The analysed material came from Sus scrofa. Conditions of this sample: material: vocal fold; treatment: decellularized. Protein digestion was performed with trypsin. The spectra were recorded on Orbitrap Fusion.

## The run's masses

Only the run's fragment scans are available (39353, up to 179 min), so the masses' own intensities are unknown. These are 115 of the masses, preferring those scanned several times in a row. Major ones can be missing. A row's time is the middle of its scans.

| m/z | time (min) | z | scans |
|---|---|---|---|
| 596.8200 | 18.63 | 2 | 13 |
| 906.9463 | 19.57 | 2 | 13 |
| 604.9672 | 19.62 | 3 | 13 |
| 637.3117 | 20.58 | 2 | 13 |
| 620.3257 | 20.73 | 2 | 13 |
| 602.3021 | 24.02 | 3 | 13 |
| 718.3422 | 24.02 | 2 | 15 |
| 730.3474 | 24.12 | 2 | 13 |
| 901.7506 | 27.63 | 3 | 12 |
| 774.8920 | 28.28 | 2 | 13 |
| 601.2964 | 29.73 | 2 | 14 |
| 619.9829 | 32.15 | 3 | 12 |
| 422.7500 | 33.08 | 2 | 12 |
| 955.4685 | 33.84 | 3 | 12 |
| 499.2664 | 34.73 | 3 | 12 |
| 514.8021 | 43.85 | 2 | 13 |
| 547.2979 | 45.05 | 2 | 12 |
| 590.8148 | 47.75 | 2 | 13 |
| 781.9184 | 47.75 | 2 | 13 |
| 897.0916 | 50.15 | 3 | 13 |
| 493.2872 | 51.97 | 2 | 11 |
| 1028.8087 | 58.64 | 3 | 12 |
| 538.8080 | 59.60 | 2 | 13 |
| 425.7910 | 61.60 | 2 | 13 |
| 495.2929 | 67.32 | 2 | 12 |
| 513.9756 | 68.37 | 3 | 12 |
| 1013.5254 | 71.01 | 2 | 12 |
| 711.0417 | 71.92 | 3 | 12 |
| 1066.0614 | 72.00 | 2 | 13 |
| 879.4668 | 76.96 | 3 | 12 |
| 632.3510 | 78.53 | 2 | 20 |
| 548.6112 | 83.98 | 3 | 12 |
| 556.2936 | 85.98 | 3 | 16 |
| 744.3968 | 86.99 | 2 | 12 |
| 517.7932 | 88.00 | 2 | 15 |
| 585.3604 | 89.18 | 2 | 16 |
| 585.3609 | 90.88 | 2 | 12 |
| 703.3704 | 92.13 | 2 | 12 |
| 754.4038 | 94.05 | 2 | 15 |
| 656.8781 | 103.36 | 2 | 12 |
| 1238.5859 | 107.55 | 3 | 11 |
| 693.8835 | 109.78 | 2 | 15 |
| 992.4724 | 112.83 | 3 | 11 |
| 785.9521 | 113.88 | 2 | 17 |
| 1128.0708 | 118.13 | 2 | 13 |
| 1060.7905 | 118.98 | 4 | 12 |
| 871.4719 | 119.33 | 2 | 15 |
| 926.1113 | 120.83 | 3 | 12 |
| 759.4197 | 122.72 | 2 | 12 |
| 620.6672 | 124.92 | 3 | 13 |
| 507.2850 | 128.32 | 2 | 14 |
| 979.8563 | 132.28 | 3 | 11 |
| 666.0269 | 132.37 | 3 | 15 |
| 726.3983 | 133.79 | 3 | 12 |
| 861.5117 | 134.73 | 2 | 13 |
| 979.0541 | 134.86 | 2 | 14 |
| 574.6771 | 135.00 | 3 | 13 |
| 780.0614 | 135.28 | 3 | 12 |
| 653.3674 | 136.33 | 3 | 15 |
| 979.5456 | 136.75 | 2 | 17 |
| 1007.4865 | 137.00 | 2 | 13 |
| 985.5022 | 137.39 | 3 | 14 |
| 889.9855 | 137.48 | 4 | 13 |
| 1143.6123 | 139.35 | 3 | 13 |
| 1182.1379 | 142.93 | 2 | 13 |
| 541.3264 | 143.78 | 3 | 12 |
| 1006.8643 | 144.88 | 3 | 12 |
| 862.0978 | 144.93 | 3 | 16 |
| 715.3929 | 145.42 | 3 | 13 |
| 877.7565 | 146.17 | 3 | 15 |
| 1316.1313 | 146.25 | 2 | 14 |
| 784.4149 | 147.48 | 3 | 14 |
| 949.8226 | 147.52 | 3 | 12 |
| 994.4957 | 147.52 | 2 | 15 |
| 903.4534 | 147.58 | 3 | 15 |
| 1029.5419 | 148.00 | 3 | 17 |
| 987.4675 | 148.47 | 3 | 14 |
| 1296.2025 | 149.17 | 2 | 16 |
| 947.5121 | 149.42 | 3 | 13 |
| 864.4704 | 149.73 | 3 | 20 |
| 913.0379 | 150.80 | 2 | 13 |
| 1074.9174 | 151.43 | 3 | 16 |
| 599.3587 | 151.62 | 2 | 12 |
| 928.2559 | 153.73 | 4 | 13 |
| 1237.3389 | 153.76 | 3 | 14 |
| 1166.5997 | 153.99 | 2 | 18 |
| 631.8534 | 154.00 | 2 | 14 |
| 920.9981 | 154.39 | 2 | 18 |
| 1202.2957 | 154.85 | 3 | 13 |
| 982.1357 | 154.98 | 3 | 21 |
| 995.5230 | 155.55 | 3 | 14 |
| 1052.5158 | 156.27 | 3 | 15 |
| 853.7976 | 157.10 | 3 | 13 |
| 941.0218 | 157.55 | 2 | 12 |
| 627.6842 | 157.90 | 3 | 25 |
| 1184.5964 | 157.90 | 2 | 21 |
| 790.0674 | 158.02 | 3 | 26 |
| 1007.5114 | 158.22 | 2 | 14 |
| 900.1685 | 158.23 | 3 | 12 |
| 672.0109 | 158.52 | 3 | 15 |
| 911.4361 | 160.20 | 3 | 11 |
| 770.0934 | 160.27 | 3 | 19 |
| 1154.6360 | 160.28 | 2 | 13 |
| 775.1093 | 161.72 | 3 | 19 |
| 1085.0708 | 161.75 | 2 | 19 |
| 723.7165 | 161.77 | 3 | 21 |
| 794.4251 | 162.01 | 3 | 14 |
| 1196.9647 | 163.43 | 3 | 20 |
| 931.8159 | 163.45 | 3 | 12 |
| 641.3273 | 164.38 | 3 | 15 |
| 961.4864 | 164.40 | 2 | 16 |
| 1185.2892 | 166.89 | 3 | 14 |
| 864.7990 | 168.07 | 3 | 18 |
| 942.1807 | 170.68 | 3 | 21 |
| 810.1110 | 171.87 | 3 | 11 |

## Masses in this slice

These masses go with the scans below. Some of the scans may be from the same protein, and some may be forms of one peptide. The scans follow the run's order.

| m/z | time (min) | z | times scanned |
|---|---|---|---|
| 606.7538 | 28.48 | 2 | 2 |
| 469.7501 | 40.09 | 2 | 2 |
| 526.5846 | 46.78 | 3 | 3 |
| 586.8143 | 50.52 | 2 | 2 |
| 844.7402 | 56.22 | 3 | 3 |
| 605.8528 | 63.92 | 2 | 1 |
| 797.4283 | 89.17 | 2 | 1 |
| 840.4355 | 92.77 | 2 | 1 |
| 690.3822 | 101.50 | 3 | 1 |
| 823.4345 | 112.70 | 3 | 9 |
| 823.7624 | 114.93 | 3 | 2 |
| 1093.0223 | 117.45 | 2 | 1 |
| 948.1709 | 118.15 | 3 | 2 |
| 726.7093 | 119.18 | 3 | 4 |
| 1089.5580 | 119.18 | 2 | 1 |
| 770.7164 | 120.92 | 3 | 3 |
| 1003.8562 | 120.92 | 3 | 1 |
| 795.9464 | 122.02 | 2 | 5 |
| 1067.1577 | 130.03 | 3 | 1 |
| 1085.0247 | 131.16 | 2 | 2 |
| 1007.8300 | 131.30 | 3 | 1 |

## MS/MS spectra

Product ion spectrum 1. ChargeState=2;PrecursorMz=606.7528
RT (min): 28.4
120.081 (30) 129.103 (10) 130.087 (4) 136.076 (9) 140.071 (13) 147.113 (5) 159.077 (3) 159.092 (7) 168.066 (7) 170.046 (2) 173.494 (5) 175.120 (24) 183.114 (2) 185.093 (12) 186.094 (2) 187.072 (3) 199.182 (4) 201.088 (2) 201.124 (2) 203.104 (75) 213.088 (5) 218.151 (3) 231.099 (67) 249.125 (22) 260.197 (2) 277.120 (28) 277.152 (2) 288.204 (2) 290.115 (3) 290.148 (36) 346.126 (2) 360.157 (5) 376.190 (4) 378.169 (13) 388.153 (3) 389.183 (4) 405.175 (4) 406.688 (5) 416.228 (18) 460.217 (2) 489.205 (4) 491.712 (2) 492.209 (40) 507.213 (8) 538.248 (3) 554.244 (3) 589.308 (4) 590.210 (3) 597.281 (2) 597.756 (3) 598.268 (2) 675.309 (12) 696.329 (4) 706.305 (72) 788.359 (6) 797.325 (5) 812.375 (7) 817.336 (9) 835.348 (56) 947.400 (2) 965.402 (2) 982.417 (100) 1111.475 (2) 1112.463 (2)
Peak assignments: y8 = 982.42 | a2 = 203.10 | y6 = 706.31 | b2 = 231.10 | y7 = 835.35 | y4 = 492.21 | y2 = 290.15 | imm. F = 120.08 | int. EF = 277.12 | y1 = 175.12 | int. EF-CO = 249.13 | b3 = 378.17 | y7-H2O = 817.34 | b4 = 507.21 | b3-H2O = 360.16 | b2-H2O = 213.09 | y3 = 405.18 | b4-H2O = 489.21 | int. FEV = 376.19 | y5-NH3 = 590.21 | y3-NH3 = 388.15 | prec-H2O++ = 597.76 | y8++ = 491.71
Matches:
1. TEFEVDSDDR: confident, 99%
Protein: Basigin (BSG, A0A8D0QPS6)

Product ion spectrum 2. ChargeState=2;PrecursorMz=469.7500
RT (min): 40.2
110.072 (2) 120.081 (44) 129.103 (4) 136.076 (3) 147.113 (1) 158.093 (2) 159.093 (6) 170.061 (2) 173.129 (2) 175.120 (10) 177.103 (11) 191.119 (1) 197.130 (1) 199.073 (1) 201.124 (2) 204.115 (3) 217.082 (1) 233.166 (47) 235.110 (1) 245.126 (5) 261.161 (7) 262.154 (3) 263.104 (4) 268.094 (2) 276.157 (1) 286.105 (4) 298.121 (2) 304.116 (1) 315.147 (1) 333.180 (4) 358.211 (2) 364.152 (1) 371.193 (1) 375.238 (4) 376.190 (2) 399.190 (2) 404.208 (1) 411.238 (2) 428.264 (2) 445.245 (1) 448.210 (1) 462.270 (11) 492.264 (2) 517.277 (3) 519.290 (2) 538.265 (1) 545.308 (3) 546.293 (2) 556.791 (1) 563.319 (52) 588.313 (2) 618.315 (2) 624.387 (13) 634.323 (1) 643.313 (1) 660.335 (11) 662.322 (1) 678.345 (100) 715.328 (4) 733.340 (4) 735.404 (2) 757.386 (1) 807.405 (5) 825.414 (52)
Peak assignments: y6 = 678.35 | y5 = 563.32 | y7 = 825.41 | a2 = 233.17 | imm. F = 120.08 | y6-H2O = 660.34 | y4 = 462.27 | y1 = 175.12 | b2 = 261.16 | y2-NH3 = 245.13 | y7-H2O = 807.41 | y3 = 375.24 | int. DTS-H2O = 286.11 | int. FD = 263.10 | y2 = 262.15 | y5-H2O = 545.31 | int. SL = 201.12 | b3 = 376.19 | int. SL-CO = 173.13 | y1-NH3 = 158.09 | y3-NH3 = 358.21 | y5-NH3 = 546.29 | int. FD-CO = 235.11 | int. DT = 217.08 | y7-H2O++ = 404.21 | y4-NH3 = 445.25 | int. FDT = 364.15 | int. DT-H2O = 199.07 | int. DTS = 304.12
Matches:
1. IFDTSLSR: confident, 99%
Protein: peptidylprolyl isomerase (A0A4X1WDW0)

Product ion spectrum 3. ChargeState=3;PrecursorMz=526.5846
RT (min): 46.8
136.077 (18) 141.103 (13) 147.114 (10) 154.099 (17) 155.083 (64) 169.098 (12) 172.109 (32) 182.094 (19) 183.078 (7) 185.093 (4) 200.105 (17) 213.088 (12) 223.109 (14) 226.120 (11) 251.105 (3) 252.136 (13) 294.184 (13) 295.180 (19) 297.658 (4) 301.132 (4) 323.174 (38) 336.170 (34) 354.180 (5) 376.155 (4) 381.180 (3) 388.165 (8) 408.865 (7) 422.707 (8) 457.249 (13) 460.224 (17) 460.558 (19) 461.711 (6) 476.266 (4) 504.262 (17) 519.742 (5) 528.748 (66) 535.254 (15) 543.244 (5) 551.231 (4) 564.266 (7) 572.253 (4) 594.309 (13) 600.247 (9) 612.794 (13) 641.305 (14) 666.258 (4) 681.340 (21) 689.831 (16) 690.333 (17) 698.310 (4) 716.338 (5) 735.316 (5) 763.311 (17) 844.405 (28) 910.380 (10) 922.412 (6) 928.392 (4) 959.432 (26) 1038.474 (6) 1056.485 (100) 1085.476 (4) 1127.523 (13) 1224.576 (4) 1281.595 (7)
Peak assignments: y8 = 1056.49 | y8++ = 528.75 | int. PG = 155.08 | int. APGP = 323.17 | b4-H2O = 336.17 | a2 = 172.11 | y6 = 844.41 | y7 = 959.43 | y5 = 681.34 | b2-H2O = 182.09 | y12+++ 13C = 460.56 | imm. Y = 136.08 | y12++ 13C = 690.33 | y12+++ = 460.22 | int. PDYSHY = 763.31 | b2 = 200.11 | b6-H2O = 504.26 | y12++ = 689.83 | int. PGPAPD = 535.25 | y11++ = 641.31 | int. YS-CO = 223.11 | y9 = 1127.52 | y10++ = 612.79 | y4 = 594.31 | int. PGP = 252.14 | int. AP-CO = 141.10 | y3 = 457.25 | y2 = 294.18 | int. PD = 213.09 | int. AP = 169.10 | int. APG = 226.12 | y1 = 147.11 | int. PDYSH = 600.25 | int. YSH = 388.17 | y6++ = 422.71 | y11 = 1281.60 | b2-NH3 = 183.08 | y9++ = 564.27 | y8-H2O = 1038.47 | y8-H2O++ = 519.74 | b8-H2O = 716.34 | b4 = 354.18 | int. HY = 301.13 | int. PD-CO = 185.09 | y10 = 1224.58 | y4++ = 297.66 | int. YSHY = 551.23 | int. PDY = 376.16 | int. PAPD = 381.18 | int. YS = 251.11
Matches:
1. QAPGPAPDYSHYFK: confident, 99%
Protein: Keratin, type I cytoskeletal 17 (LOC100737113, A0A8D0RIM4) (or a close relative)

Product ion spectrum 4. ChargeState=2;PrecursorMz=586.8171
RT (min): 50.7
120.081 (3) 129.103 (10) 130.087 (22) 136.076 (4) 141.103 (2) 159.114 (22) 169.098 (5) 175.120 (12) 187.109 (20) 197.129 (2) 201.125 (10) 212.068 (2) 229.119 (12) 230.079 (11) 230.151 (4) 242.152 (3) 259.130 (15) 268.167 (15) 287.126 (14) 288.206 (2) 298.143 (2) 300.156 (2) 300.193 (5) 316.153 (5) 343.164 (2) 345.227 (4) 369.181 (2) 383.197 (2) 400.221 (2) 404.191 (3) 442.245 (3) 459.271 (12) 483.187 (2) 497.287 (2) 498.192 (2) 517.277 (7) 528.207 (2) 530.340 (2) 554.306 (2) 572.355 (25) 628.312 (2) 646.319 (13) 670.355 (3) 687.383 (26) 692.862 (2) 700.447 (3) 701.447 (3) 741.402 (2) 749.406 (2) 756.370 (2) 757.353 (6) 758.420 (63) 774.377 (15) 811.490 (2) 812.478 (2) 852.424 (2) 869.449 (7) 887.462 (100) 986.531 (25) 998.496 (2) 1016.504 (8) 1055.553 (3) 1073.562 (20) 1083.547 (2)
Peak assignments: y8 = 887.46 | y7 = 758.42 | y6 = 687.38 | y5 = 572.36 | y9 = 986.53 | a2 = 159.11 | b2 = 187.11 | y10 = 1073.56 | b3-H2O = 268.17 | y4 = 459.27 | int. VE = 229.12 | y1 = 175.12 | int. VE-CO = 201.13 | y8-H2O = 869.45 | int. SVE = 316.15 | b2-H2O = 169.10 | y3 = 345.23 | y4-NH3 = 442.25 | y10-H2O = 1055.55 | y6-NH3 = 670.36 | int. DIN = 343.16 | int. VEA = 300.16 | y2 = 288.21 | int. SVE-H2O = 298.14
Matches:
1. VSVEADINGLR: confident, 99%
Protein: Keratin, type I cytoskeletal 17 (LOC100737113, A0A8D0RIM4) (or a close relative)

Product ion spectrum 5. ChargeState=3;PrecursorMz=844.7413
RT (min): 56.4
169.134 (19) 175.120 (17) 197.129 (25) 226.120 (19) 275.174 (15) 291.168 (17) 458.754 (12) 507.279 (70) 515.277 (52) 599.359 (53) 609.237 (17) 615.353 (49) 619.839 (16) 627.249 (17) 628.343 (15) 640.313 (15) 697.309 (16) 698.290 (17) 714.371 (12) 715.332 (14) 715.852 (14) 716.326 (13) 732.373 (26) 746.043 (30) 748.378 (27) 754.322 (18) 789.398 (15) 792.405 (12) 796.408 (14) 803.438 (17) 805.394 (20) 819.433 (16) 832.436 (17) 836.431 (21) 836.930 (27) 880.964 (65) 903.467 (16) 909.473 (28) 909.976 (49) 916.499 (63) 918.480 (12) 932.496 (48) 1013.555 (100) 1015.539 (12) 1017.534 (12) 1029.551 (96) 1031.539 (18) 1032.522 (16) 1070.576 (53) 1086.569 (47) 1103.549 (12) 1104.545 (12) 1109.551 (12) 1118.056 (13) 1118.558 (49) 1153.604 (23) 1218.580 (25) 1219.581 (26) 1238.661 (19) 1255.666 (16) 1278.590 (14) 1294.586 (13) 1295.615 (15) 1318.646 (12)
Peak assignments: none made
Matches: not identified

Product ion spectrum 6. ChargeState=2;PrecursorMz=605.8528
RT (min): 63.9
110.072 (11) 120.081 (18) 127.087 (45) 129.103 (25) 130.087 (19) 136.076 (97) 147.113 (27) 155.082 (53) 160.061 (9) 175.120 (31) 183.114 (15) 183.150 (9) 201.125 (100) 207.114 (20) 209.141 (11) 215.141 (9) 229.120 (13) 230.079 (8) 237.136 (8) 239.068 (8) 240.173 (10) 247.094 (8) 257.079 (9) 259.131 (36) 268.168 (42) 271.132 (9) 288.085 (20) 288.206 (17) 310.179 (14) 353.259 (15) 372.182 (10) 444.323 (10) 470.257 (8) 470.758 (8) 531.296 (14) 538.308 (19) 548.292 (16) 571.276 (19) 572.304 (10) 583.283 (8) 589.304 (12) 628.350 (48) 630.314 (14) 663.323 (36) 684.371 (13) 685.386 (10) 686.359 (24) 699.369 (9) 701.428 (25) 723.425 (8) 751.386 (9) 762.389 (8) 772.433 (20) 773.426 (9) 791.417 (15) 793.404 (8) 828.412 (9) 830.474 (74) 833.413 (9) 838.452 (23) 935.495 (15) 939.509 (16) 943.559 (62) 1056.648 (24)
Peak assignments: y7 = 830.47 | y8 = 943.56 | b2 = 155.08 | a2 = 127.09 | b3 = 268.17 | y1 = 147.11 | y6 = 701.43 | y1-H2O = 129.10 | y9 = 1056.65 | b8 = 838.45 | y1-NH3 = 130.09 | int. LEE = 372.18 | a3 = 240.17 | y4 = 444.32
Matches:
1. GPLLEEQALIK: confident, 99%
Protein: Family with sequence similarity 98 member B (A0A4X1UNC7)

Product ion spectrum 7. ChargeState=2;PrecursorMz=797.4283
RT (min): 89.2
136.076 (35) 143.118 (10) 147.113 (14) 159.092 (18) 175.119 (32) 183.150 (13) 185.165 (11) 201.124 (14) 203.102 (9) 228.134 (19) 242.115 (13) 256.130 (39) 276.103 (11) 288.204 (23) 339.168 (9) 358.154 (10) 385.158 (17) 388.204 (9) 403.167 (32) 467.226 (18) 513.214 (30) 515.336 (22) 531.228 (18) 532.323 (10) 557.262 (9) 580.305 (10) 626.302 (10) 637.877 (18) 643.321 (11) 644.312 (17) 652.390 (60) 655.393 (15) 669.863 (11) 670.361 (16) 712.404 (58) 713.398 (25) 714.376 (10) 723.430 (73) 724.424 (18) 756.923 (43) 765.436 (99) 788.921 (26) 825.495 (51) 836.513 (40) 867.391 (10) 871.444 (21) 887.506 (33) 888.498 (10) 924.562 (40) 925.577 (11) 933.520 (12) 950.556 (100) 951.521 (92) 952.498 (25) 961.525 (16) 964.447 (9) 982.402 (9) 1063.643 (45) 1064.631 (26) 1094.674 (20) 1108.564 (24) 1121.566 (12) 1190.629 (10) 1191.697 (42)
Peak assignments: y8 = 950.56 | prec-CH4SO++ = 765.44 | y6 = 723.43 | y5 = 652.39 | y9 = 1063.64 | y10 = 1191.70 | y7 = 836.51 | b2 = 256.13 | b3 = 403.17 | y1 = 175.12 | b4-H2O = 513.21 | prec-NH3++ = 788.92 | y2 = 288.20 | y4 = 515.34 | b7 = 871.44 | a2 = 228.13 | b4 = 531.23 | b4-CH4SO = 467.23 | b5 = 644.31 | b3-H2O = 385.16 | y11++ 13C = 670.36 | y8-NH3 = 933.52 | y11++ = 669.86 | int. M(ox)Q = 276.10 | b5-H2O = 626.30 | y9++ = 532.32 | b3-CH4SO = 339.17
Matches:
1. (fo)-NLM(ox)QLNLAHNILR: likely, 75%
Protein: Proline and arginine rich end leucine rich repeat protein (PRELP, A0A8D0N186), if the peptide is right

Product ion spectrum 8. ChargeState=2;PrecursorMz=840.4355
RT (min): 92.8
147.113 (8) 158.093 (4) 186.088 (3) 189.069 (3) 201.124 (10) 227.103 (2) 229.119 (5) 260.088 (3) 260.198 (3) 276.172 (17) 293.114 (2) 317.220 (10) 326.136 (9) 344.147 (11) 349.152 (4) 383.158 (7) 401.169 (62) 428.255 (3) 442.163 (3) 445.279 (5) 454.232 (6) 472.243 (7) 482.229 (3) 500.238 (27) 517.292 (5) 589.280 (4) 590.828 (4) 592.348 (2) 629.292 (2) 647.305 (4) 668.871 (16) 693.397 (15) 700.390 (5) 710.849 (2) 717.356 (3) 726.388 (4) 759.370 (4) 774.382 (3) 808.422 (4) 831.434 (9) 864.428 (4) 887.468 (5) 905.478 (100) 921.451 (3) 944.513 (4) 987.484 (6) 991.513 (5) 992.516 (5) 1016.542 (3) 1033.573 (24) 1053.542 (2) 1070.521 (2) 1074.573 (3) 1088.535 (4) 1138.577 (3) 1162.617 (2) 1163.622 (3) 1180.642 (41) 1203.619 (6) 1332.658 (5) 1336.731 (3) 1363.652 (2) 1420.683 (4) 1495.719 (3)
Peak assignments: y8 = 905.48 | b4 = 401.17 | y10 = 1180.64 | b5 = 500.24 | y9 = 1033.57 | int. FK = 276.17 | y12++ = 668.87 | y6 = 693.40 | b3 = 344.15 | a2 = 201.12 | y3 = 317.22 | prec-H2O++ = 831.43 | b3-H2O = 326.14 | y1 = 147.11 | b4-H2O = 383.16 | a5 = 472.24 | b9 = 987.48 | y9++ = 517.29 | y4 = 445.28 | y8-H2O = 887.47 | b2 = 229.12 | y7 = 808.42 | y10++ = 590.83 | y13++ = 726.39 | b6 = 647.31 | b13 = 1420.68 | int. QG-CO = 158.09 | b10 = 1088.54 | y12 = 1336.73 | y2 = 260.20 | y4-NH3 = 428.26 | y9-NH3 = 1016.54 | b5-H2O = 482.23 | int. QG = 186.09 | int. SDG = 260.09 | y10-NH3 = 1163.62 | b13++ = 710.85 | y5 = 592.35 | b10-H2O = 1070.52 | b6-H2O = 629.29 | b12 = 1363.65
Matches:
1. (fo)-LSDGVFKPDTFQGLK: possible, 55%
2. LS(fo)DGVFKPDTFQGLK: unlikely, 30%
The peaks do not settle the modification site.
Protein: Proline and arginine rich end leucine rich repeat protein (PRELP, A0A8D0N186)

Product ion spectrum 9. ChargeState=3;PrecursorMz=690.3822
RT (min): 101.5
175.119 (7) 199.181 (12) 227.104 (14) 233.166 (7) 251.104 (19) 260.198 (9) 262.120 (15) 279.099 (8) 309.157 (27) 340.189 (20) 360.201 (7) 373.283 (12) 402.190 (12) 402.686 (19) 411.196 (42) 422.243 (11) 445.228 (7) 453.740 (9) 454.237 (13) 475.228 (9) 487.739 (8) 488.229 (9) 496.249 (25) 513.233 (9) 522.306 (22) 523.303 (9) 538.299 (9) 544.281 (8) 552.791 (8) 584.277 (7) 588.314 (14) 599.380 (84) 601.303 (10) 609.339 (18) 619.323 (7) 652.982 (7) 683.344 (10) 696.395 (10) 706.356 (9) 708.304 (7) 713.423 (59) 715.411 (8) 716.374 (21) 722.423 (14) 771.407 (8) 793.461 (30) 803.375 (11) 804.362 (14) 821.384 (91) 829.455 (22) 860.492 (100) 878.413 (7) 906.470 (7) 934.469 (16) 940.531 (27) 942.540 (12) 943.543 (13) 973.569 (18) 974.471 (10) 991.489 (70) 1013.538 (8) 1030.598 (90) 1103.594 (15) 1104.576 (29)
Peak assignments: b6 = 599.38 | y7 = 829.46 | y6 = 716.37 | y5 = 588.31 | y8 13C = 943.54 | y8 = 942.54 | a2 = 199.18 | b7-H2O = 696.40 | y4 = 475.23 | b10 = 1013.54 | y3 = 360.20 | y1 = 175.12
Matches:
1. ILTATVDNANILLQIDNAR selected as M+1: possible, 60%
2. ILTATVDNAN(deam)ILLQIDNAR: unlikely, 15%
3. ILTATVDN(deam)ANILLQIDNAR: unlikely, 10%
Protein: Keratin, type I cytoskeletal 17 (LOC100737113, A0A8D0RIM4) (or a close relative)

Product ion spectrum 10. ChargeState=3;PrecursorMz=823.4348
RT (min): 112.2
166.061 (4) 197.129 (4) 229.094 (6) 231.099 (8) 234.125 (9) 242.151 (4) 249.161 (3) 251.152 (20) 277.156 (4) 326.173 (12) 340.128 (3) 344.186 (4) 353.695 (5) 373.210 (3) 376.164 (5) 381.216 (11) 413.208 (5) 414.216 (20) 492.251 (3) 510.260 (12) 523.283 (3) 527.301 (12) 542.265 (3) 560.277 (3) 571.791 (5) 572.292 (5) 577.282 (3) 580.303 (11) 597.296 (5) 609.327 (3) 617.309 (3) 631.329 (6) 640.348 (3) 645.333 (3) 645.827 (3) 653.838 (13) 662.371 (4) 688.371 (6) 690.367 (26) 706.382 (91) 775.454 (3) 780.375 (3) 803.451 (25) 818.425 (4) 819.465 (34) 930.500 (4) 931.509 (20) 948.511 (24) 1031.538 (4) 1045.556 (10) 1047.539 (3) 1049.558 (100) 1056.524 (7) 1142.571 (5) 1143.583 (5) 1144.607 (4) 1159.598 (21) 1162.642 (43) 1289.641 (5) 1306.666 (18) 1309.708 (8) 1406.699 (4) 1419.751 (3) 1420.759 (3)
Peak assignments: y9 = 1049.56 | y6 = 706.38 | y10 = 1162.64 | y7 = 819.47 | b5 = 690.37 | b6 = 803.45 | y8 = 948.51 | b9 = 1159.60 | b3 = 414.22 | b2 = 251.15 | b7 = 931.51 | b10 = 1306.67 | b10++ = 653.84 | b4 = 527.30 | int. PVE = 326.17 | y4 = 510.26 | b9++ = 580.30 | y3 = 381.22 | b8 = 1045.56 | y11 = 1309.71 | int. TE = 231.10 | y6-H2O = 688.37 | int. NN = 229.09 | b9-NH3++ 13C = 572.29 | int. PVES = 413.21 | int. NNF = 376.16 | b10-NH3 = 1289.64 | b9-NH3 13C = 1143.58 | b9-NH3 = 1142.57 | y6++ = 353.70 | b9-NH3++ = 571.79 | a5 = 662.37 | int. PV = 197.13 | int. ITE = 344.19 | y9-H2O = 1031.54 | b15++ = 930.50 | y2-NH3 = 277.16 | int. LQ = 242.15 | int. PVESF = 560.28 | y5 = 609.33 | b11 13C = 1420.76 | int. HYLY = 577.28 | y4-H2O = 492.25 | b11 = 1419.75 | b8++ = 523.28 | a6 = 775.45
Matches:
1. IHYLYLQNNFITELPVESFK: confident, 99%
Protein: Proline and arginine rich end leucine rich repeat protein (PRELP, A0A8D0N186)

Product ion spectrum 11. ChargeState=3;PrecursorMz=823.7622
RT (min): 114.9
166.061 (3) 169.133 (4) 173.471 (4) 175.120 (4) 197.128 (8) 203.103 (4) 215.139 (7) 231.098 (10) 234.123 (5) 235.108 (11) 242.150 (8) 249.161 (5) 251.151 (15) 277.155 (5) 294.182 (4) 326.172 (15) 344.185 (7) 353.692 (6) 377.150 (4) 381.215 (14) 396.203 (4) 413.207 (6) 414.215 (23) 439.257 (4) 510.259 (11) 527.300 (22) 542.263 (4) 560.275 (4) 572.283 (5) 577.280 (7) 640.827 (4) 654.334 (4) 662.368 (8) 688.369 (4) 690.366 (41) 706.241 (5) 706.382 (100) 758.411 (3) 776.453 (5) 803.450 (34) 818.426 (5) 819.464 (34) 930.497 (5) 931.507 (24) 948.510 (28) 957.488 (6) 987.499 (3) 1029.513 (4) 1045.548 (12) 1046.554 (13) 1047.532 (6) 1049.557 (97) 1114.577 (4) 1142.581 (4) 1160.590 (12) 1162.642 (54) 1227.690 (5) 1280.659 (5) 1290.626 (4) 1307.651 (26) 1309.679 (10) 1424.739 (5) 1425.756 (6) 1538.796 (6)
Peak assignments: y6 = 706.38 | y9 = 1049.56 | y10 = 1162.64 | b5 = 690.37 | b6 = 803.45 | y7 = 819.46 | y8 = 948.51 | b10 = 1307.65 | b7 = 931.51 | b3 = 414.22 | b4 = 527.30 | b2 = 251.15 | int. PVE = 326.17 | y3 = 381.22 | b8 13C = 1046.55 | b8 = 1045.55 | b9 = 1160.59 | int. SF = 235.11 | y4 = 510.26 | int. TE = 231.10 | a5 = 662.37 | int. PV = 197.13 | int. LQ = 242.15 | int. ITE = 344.19 | int. IT = 215.14 | int. HYLY = 577.28 | y13 = 1538.80 | int. PVES = 413.21 | y6++ = 353.69 | y12 = 1424.74 | y8-H2O = 930.50 | y2-NH3 = 277.16 | b9-NH3++ = 572.28 | b10-NH3 = 1290.63 | y6-H2O = 688.37 | int. TE-CO = 203.10 | int. PV-CO = 169.13 | b10++ = 654.33 | y2 = 294.18 | b3-H2O = 396.20 | int. NN(deam)F = 377.15 | int. ELPV = 439.26 | b9-H2O = 1142.58 | int. PVESF = 560.28
Matches:
1. IHYLYLQNN(deam)FITELPVESFK: possible, 50%
2. IHYLYLQN(deam)NFITELPVESFK: possible, 50%
The peaks do not settle the modification site.
Protein: Proline and arginine rich end leucine rich repeat protein (PRELP, A0A8D0N186)

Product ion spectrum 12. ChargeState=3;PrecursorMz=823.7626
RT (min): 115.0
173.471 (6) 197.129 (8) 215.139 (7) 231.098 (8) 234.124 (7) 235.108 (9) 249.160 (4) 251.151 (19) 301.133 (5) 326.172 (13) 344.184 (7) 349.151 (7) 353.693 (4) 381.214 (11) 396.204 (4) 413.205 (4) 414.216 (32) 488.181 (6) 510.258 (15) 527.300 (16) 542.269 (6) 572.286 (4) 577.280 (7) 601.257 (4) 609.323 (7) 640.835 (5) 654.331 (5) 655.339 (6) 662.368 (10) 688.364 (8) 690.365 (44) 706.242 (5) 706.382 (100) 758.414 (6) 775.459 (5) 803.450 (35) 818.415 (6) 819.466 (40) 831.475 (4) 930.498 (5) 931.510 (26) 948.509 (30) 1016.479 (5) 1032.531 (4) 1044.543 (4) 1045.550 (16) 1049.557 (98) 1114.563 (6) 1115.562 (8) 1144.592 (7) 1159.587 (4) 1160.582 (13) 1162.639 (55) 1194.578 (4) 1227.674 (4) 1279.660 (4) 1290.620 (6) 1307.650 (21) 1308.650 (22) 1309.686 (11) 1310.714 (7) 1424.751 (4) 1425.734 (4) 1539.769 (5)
Compared with scan 10, the neutral mass is about 0.98 Da heavier. Shared peaks include that scan's y4, y5, y6, y6++, y7, y8, y9 and y10. Moved by the same mass, divided by the ion's charge: scan 10's b9 to 1160.58, b10 to 1307.65, b10++ to 654.33.
Peak assignments: y6 = 706.38 | y9 = 1049.56 | y10 = 1162.64 | b5 = 690.37 | y7 = 819.47 | b6 = 803.45 | b3 = 414.22 | y8 = 948.51 | b7 = 931.51 | b10 13C = 1308.65 | b10 = 1307.65 | b2 = 251.15 | b8 = 1045.55 | b4 = 527.30 | y4 = 510.26 | int. PVE = 326.17 | b9 = 1160.58 | y3 = 381.21 | a5 = 662.37 | int. SF = 235.11 | int. TE = 231.10 | int. PV = 197.13 | y6-H2O = 688.36 | int. HYLY = 577.28 | int. ITE = 344.18 | y5 = 609.32 | int. IT = 215.14 | b10-NH3 = 1290.62 | int. HY = 301.13 | a6 = 775.46 | y8-H2O = 930.50 | b10++ = 654.33 | y9-NH3 = 1032.53 | b9-NH3++ = 572.29 | y6++ = 353.69 | int. PVES = 413.21 | a10 = 1279.66 | y12 = 1424.75 | b3-H2O = 396.20
Matches:
1. IHYLYLQNN(deam)FITELPVESFK: probable, 90%
2. IHYLYLQN(deam)NFITELPVESFK: unlikely, 5%
The peaks do not settle the modification site.
Protein: Proline and arginine rich end leucine rich repeat protein (PRELP, A0A8D0N186)

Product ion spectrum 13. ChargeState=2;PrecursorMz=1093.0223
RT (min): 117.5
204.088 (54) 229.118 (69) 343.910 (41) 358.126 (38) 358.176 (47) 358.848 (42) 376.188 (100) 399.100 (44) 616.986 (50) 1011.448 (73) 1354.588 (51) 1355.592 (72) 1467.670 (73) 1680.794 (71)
Peak assignments: b3 = 376.19 | y12 = 1467.67 | y8 = 1011.45 | y11 13C = 1355.59 | b2 = 229.12 | y11 = 1354.59 | b3-H2O = 358.18
Matches:
1. EVFIQTLDDLSWM(ox)DVETK: probable, 90%
Protein: Neprilysin (A0A8D2ADQ3)

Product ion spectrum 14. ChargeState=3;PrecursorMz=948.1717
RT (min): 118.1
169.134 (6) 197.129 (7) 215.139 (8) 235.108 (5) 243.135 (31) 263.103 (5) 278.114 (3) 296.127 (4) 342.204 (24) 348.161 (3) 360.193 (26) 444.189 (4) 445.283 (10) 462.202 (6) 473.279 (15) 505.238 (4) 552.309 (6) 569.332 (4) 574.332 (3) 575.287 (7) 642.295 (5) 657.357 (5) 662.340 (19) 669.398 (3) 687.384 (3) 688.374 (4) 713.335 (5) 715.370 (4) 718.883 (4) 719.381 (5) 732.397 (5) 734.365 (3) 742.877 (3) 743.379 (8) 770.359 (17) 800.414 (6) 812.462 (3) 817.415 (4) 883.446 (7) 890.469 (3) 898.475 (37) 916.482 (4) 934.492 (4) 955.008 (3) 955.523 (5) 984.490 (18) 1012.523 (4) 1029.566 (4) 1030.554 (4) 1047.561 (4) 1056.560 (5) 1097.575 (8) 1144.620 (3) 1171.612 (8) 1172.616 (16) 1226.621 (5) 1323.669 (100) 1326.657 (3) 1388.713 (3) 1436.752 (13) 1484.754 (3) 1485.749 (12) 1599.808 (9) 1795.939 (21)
Peak assignments: y12 = 1323.67 | y16++ = 898.48 | b2 = 243.14 | int. PVY = 360.19 | b3 = 342.20 | y16 = 1795.94 | y12++ = 662.34 | y9 = 984.49 | y7 = 770.36 | int. IPVY = 473.28 | y13 = 1436.75 | y14 = 1599.81 | y10 = 1097.58 | a2 = 215.14 | int. PV = 197.13 | y8 = 883.45 | y14++ = 800.41 | b5-NH3 = 552.31 | int. PV-CO = 169.13 | y13++ 13C = 719.38 | b6 = 732.40 | y5 = 642.30 | y11 = 1226.62 | y6 = 713.34 | b9-H2O = 1029.57 | b5 = 569.33 | b9-NH3 = 1030.55 | b6-NH3 = 715.37 | y13++ = 718.88 | b8 = 934.49 | y4 = 505.24 | b8-H2O = 916.48 | y17++ = 955.01 | int. NY = 278.11 | b10 = 1144.62
Matches:
1. LEVLNYTTIPVYLPEITIGAHQSDR: confident, 99%
Protein: NADH dehydrogenase [ubiquinone] 1 alpha subcomplex subunit 10, mitochondrial (A0A8D0N428)

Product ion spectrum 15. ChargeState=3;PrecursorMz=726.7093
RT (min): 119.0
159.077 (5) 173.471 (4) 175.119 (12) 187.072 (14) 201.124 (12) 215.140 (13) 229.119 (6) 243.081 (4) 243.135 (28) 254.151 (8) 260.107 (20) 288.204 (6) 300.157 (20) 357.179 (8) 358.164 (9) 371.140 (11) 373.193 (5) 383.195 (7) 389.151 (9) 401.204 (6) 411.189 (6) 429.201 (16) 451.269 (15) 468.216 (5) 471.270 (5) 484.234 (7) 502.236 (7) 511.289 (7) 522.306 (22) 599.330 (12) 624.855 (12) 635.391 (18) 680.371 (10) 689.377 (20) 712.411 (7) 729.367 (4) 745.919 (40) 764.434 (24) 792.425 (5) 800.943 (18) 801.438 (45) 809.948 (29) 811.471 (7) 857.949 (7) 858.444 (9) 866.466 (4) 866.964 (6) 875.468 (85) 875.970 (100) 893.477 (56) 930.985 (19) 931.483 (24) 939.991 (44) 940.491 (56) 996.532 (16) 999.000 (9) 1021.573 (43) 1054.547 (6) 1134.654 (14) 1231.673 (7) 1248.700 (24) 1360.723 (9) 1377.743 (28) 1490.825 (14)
Peak assignments: y14++ 13C = 875.97 | y14++ = 875.47 | y7 = 893.48 | y15++ 13C = 940.49 | y13-NH3++ = 801.44 | y15++ = 939.99 | y8 = 1021.57 | y12++ = 745.92 | y13++ = 809.95 | y11 = 1377.74 | int. LE = 243.14 | y6 = 764.43 | y15-NH3++ = 931.48 | y10 = 1248.70 | y4 = 522.31 | y11++ = 689.38 | b3 = 300.16 | int. MQ = 260.11 | y15-H2O++ = 930.99 | y5 = 635.39 | y13-H2O++ = 800.94 | b4 = 429.20 | y16++ = 996.53 | y3 = 451.27 | y12 = 1490.83 | y9 = 1134.65 | b2 = 187.07 | int. LE-CO = 215.14 | int. DL-CO = 201.12 | y1 = 175.12 | y10++ = 624.86 | int. EMQ-H2O = 371.14 | y11-H2O++ = 680.37 | y11-NH3 = 1360.72 | int. EMQ = 389.15 | int. DLE = 358.16 | int. IEN = 357.18 | y10-NH3 = 1231.67 | y8++ = 511.29 | int. LEMQ = 502.24 | y2 = 288.20 | y14-H2O++ 13C = 866.96 | a4 = 401.20 | b4-H2O = 411.19 | int. DL = 229.12 | a2 = 159.08 | int. MQI = 373.19 | y14-H2O++ = 866.47
Matches:
1. ADLEMQIENLKEELAYLR: confident, 99%
Protein: Keratin, type I cytoskeletal 17 (LOC100737113, A0A8D0RIM4) (or a close relative)

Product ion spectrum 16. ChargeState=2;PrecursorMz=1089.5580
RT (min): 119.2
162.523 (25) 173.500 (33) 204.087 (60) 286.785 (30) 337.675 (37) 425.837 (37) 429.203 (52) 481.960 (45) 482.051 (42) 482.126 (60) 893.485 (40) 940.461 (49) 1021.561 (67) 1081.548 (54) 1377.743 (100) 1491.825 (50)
Same neutral mass as scan 15, in a different charge state and at about the same time. Shared peaks include that scan's b4, y7, y8 and y11.
Peak assignments: y11 = 1377.74 | y8 = 1021.56 | b4 = 429.20 | y7 = 893.49
Matches:
1. ADLEMQIENLKEELAYLR: possible, 60%
Protein: Keratin, type I cytoskeletal 17 (LOC100737113, A0A8D0RIM4) (or a close relative), if the peptide is right

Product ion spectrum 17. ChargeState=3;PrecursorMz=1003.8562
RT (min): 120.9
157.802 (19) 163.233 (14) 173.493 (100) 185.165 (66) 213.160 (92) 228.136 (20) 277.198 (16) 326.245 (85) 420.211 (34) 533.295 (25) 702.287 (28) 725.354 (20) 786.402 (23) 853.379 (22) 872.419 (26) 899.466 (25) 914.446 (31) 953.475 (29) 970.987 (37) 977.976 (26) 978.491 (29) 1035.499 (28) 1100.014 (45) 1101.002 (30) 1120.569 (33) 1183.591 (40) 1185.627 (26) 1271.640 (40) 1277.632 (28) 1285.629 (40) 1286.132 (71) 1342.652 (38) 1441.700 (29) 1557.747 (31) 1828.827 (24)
Peak assignments: b2 = 213.16 | b3 = 326.25 | y24++ 13C = 1286.13 | a2 = 185.17 | y11 = 1271.64 | y24++ = 1285.63 | y18++ = 970.99 | y4 = 420.21 | y17++ = 914.45 | y5 = 533.30
Matches:
1. VLLLSEDGQILAEADGLSTNHWLIGTDK selected as M+1: possible, 60%
2. VLLLSEDGQ(deam)ILAEADGLSTNHWLIGTDK: unlikely, 30%
The extra dalton could be deamidation or an isotope peak.
Protein: N-acetyl-D-glucosamine kinase (NAGK, A0A8D0UUU1)

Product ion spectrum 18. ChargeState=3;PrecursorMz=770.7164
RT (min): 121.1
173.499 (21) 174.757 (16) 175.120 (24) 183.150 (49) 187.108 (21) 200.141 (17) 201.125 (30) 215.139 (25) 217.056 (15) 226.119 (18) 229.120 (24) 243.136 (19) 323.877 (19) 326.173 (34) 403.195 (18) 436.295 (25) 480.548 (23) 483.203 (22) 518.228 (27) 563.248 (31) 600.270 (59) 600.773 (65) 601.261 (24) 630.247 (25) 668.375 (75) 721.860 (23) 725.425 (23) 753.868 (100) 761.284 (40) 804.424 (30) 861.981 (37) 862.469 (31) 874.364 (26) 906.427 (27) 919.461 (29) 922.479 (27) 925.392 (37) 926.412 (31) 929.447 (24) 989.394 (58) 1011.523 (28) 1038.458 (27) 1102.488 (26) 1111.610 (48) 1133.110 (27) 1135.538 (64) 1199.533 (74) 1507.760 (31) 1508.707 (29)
Peak assignments: y12++ = 753.87 | y9 = 1199.53 | y9++ 13C = 600.77 | y9-CH4SO = 1135.54 | y9++ = 600.27 | y7 = 989.39 | b10 = 1111.61 | y5 = 761.28 | y7-CH4SO = 925.39 | int. PLD = 326.17 | b5 = 563.25 | b7 = 804.42 | a2 = 201.13 | y8 = 1102.49 | y6 = 874.36 | y4 = 630.25 | int. LKPP = 436.30 | b2 = 229.12 | y1 = 175.12 | y3 = 483.20
Matches:
1. LDGNYLKPPIPLDLMM(ox)C(cm)FR: probable, 95%
2. LDGNYLKPPIPLDLM(ox)MC(cm)FR: unlikely, 5%
The peaks do not settle the modification site.
Protein: Proline and arginine rich end leucine rich repeat protein (PRELP, A0A8D0N186)

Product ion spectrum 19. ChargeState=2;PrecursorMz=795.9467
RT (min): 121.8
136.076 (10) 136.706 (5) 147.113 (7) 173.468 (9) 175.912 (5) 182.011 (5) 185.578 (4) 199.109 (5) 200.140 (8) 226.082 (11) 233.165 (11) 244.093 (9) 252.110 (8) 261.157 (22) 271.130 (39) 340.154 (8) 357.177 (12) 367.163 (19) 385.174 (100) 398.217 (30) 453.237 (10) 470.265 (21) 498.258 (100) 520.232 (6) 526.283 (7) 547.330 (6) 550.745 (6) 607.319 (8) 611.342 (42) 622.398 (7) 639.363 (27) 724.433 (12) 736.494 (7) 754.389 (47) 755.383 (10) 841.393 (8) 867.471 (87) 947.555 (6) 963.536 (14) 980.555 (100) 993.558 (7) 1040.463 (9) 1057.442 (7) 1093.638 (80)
Peak assignments: b4 = 498.26 | y8 = 980.56 | b3 = 385.17 | y7 = 867.47 | y9 = 1093.64 | y6 = 754.39 | b5 = 611.34 | b2 = 271.13 | y3 = 398.22 | y5 = 639.36 | y2 = 261.16 | a4 = 470.27 | b3-H2O = 367.16 | y8-NH3 = 963.54 | b6 = 724.43 | a3 = 357.18 | int. EN-H2O = 226.08 | int. EN = 244.09 | int. HN = 252.11 | y1 = 147.11 | y9++ = 547.33
Matches:
1. (fo)-LENLLLLDLQHNK: probable, 90%
Protein: Proline and arginine rich end leucine rich repeat protein (PRELP, A0A8D0N186)

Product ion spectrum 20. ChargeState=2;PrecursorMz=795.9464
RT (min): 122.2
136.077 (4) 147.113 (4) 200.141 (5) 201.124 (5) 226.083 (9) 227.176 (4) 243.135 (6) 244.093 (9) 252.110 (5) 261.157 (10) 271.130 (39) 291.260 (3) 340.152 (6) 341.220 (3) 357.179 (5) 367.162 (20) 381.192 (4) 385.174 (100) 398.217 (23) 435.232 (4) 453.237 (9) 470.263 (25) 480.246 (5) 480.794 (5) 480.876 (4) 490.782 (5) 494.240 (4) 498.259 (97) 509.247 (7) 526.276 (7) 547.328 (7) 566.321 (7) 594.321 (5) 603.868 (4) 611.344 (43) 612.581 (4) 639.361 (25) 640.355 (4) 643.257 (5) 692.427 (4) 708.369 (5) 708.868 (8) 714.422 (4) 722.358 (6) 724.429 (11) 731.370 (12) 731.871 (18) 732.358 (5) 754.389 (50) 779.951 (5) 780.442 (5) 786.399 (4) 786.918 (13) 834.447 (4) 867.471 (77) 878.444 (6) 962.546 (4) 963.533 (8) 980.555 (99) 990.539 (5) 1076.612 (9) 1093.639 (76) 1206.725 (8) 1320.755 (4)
Same precursor as scan 19 and at about the same time. The peaks in common include scan 19's y2, y3, y5, y6, y7, y8, y9 and y9++.
Peak assignments: b3 = 385.17 | y8 = 980.56 | b4 = 498.26 | y7 = 867.47 | y9 = 1093.64 | y6 = 754.39 | b5 = 611.34 | b2 = 271.13 | y5 = 639.36 | a4 = 470.26 | y3 = 398.22 | b3-H2O = 367.16 | b6 = 724.43 | y2 = 261.16 | int. EN-H2O = 226.08 | int. EN = 244.09 | y9-NH3 = 1076.61 | y10 = 1206.73 | y8-NH3 = 963.53 | y4 = 526.28 | y9++ = 547.33 | y4-NH3 = 509.25 | a2 = 243.14 | b5-NH3 = 594.32 | y8++ = 490.78 | b4-H2O = 480.25 | int. HN = 252.11 | a3 = 357.18 | y3-NH3 = 381.19 | y8-H2O = 962.55 | int. LL = 227.18 | y10++ = 603.87 | y1 = 147.11 | int. DLQH = 494.24 | int. NLL = 341.22
Matches:
1. (fo)-LENLLLLDLQHNK: probable, 90%
Protein: Proline and arginine rich end leucine rich repeat protein (PRELP, A0A8D0N186)

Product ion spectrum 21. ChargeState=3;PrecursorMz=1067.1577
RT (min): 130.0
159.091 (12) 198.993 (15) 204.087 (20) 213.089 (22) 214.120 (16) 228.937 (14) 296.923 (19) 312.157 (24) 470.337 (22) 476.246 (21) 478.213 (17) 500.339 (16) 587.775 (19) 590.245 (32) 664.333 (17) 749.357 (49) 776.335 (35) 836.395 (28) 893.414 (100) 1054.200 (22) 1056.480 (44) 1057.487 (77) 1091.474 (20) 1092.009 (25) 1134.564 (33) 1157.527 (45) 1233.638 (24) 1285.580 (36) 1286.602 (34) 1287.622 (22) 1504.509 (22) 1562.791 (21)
Peak assignments: y8 = 893.41 | y6 = 749.36 | y10 = 1157.53 | y9 = 1056.48 | y11 = 1285.58 | int. PDVYD = 590.25 | y7 = 836.40 | int. PDV = 312.16 | y4 = 476.25 | imm. W = 159.09
Matches:
1. LLPDVYDWPVATDNWEQTYGSSWTAER: probable, 90%
Protein: Neprilysin (A0A8D2ADQ3)

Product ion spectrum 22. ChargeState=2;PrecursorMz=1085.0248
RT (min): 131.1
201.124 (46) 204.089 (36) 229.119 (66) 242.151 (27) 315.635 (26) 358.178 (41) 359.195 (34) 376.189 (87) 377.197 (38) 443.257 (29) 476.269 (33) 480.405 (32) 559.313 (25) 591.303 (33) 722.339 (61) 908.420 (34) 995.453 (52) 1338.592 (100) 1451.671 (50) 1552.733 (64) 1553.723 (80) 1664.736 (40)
Against scan 13, the neutral mass is about 16.00 Da lighter. Shared peaks include that scan's b2 and b3. Moved by the same mass: that scan's y8 to 995.45, y11 to 1338.59, y12 to 1451.67.
Peak assignments: y11 = 1338.59 | b3 = 376.19 | b2 = 229.12 | y13 = 1552.73 | y6 = 722.34 | y8 = 995.45 | y12 = 1451.67 | a2 = 201.12 | b3-H2O = 358.18 | y3 = 377.20 | y3-H2O = 359.20 | y7 = 908.42 | y5 = 591.30 | y4 = 476.27 | int. IQ = 242.15
Matches:
1. EVFIQTLDDLSWMDVETK: confident, 99%
Protein: Neprilysin (A0A8D2ADQ3)

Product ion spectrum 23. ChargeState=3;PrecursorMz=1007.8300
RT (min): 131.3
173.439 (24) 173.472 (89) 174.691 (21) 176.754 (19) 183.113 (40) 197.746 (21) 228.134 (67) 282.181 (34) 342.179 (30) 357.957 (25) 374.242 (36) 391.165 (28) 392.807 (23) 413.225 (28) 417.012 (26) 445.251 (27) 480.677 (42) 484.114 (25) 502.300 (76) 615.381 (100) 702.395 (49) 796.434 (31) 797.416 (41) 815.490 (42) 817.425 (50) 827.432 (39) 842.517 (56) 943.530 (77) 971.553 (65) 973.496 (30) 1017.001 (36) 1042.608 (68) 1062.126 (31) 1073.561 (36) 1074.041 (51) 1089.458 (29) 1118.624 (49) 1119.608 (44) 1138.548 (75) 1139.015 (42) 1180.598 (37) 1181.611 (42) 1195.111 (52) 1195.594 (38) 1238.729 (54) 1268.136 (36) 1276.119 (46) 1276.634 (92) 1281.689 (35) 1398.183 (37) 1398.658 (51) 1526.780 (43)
Peak assignments: y5 = 615.38 | y4 = 502.30 | b2 = 228.13 | y8 = 971.55 | y7 = 842.52 | y9 = 1118.62 | y20++ = 1276.12 | b18-NH3++ = 1139.02 | y3 = 374.24 | y16++ = 1017.00 | y10 = 1281.69 | y15++ = 973.50 | b3 = 342.18 | int. FEN = 391.17
Matches:
1. LNNEYLELSYKEDEYFENIIQNLK: confident, 99%
Protein: Neprilysin (A0A8D2ADQ3)

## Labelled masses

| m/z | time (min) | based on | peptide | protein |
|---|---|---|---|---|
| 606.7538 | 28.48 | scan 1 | TEFEVDSDDR | BSG |
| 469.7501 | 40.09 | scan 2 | IFDTSLSR | peptidylprolyl isomerase (A0A4X1WDW0) |
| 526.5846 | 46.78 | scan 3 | QAPGPAPDYSHYFK | Keratin, type I cytoskeletal 17 (A0A8D0RIM4) (or a close relative) |
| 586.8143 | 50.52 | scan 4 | VSVEADINGLR | Keratin, type I cytoskeletal 17 (A0A8D0RIM4) (or a close relative) |
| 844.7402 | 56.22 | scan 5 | unassigned | - |
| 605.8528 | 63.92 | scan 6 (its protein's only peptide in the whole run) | GPLLEEQALIK | Family with sequence similarity 98 member B (A0A4X1UNC7) (rests on one peptide) |
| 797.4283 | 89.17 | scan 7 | (fo)-NLM(ox)QLNLAHNILR (uncertain) | PRELP, if the peptide is right |
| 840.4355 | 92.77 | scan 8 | (fo)-LSDGVFKPDTFQGLK (site uncertain) | PRELP |
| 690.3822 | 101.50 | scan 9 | ILTATVDNANILLQIDNAR selected as M+1 (modification uncertain) | Keratin, type I cytoskeletal 17 (A0A8D0RIM4) (or a close relative) |
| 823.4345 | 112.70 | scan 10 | IHYLYLQNNFITELPVESFK | PRELP |
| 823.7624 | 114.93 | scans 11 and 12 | IHYLYLQNN(deam)FITELPVESFK (site uncertain) | PRELP |
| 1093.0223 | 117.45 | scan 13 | EVFIQTLDDLSWM(ox)DVETK | Neprilysin (A0A8D2ADQ3) |
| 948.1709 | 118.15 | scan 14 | LEVLNYTTIPVYLPEITIGAHQSDR | NADH dehydrogenase [ubiquinone] 1 alpha subcomplex subunit 10, mitochondrial (A0A8D0N428) |
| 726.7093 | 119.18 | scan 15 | ADLEMQIENLKEELAYLR | Keratin, type I cytoskeletal 17 (A0A8D0RIM4) (or a close relative) |
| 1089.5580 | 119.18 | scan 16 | ADLEMQIENLKEELAYLR (uncertain) | Keratin, type I cytoskeletal 17 (A0A8D0RIM4) (or a close relative), if the peptide is right |
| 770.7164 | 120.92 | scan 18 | LDGNYLKPPIPLDLMM(ox)C(cm)FR (site uncertain) | PRELP |
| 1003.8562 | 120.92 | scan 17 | VLLLSEDGQILAEADGLSTNHWLIGTDK selected as M+1 (uncertain) | NAGK |
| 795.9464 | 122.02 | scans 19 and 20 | (fo)-LENLLLLDLQHNK | PRELP |
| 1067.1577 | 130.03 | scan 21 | LLPDVYDWPVATDNWEQTYGSSWTAER | Neprilysin (A0A8D2ADQ3) |
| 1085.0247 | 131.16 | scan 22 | EVFIQTLDDLSWMDVETK | Neprilysin (A0A8D2ADQ3) |
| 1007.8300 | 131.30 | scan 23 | LNNEYLELSYKEDEYFENIIQNLK | Neprilysin (A0A8D2ADQ3) |

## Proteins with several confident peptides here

- Scans 3, 4, 9 and 15: 4 peptides of Keratin, type I cytoskeletal 17 (LOC100737113, A0A8D0RIM4). These scans cover residues 186-199, 208-226, 244-254 and 265-282 of its 503 residues. Scan 16 may belong here too.
- Scans 8, 10, 11, 12, 18, 19 and 20: 4 peptides of Proline and arginine rich end leucine rich repeat protein (PRELP, A0A8D0N186). These scans cover residues 146-165, 236-263 and 399-417 of its 424 residues. Scan 7 may belong here too.
- Scans 13, 21, 22 and 23: 3 peptides of Neprilysin (A0A8D2ADQ3). These scans cover residues 160-186, 449-466 and 493-516 of its 750 residues.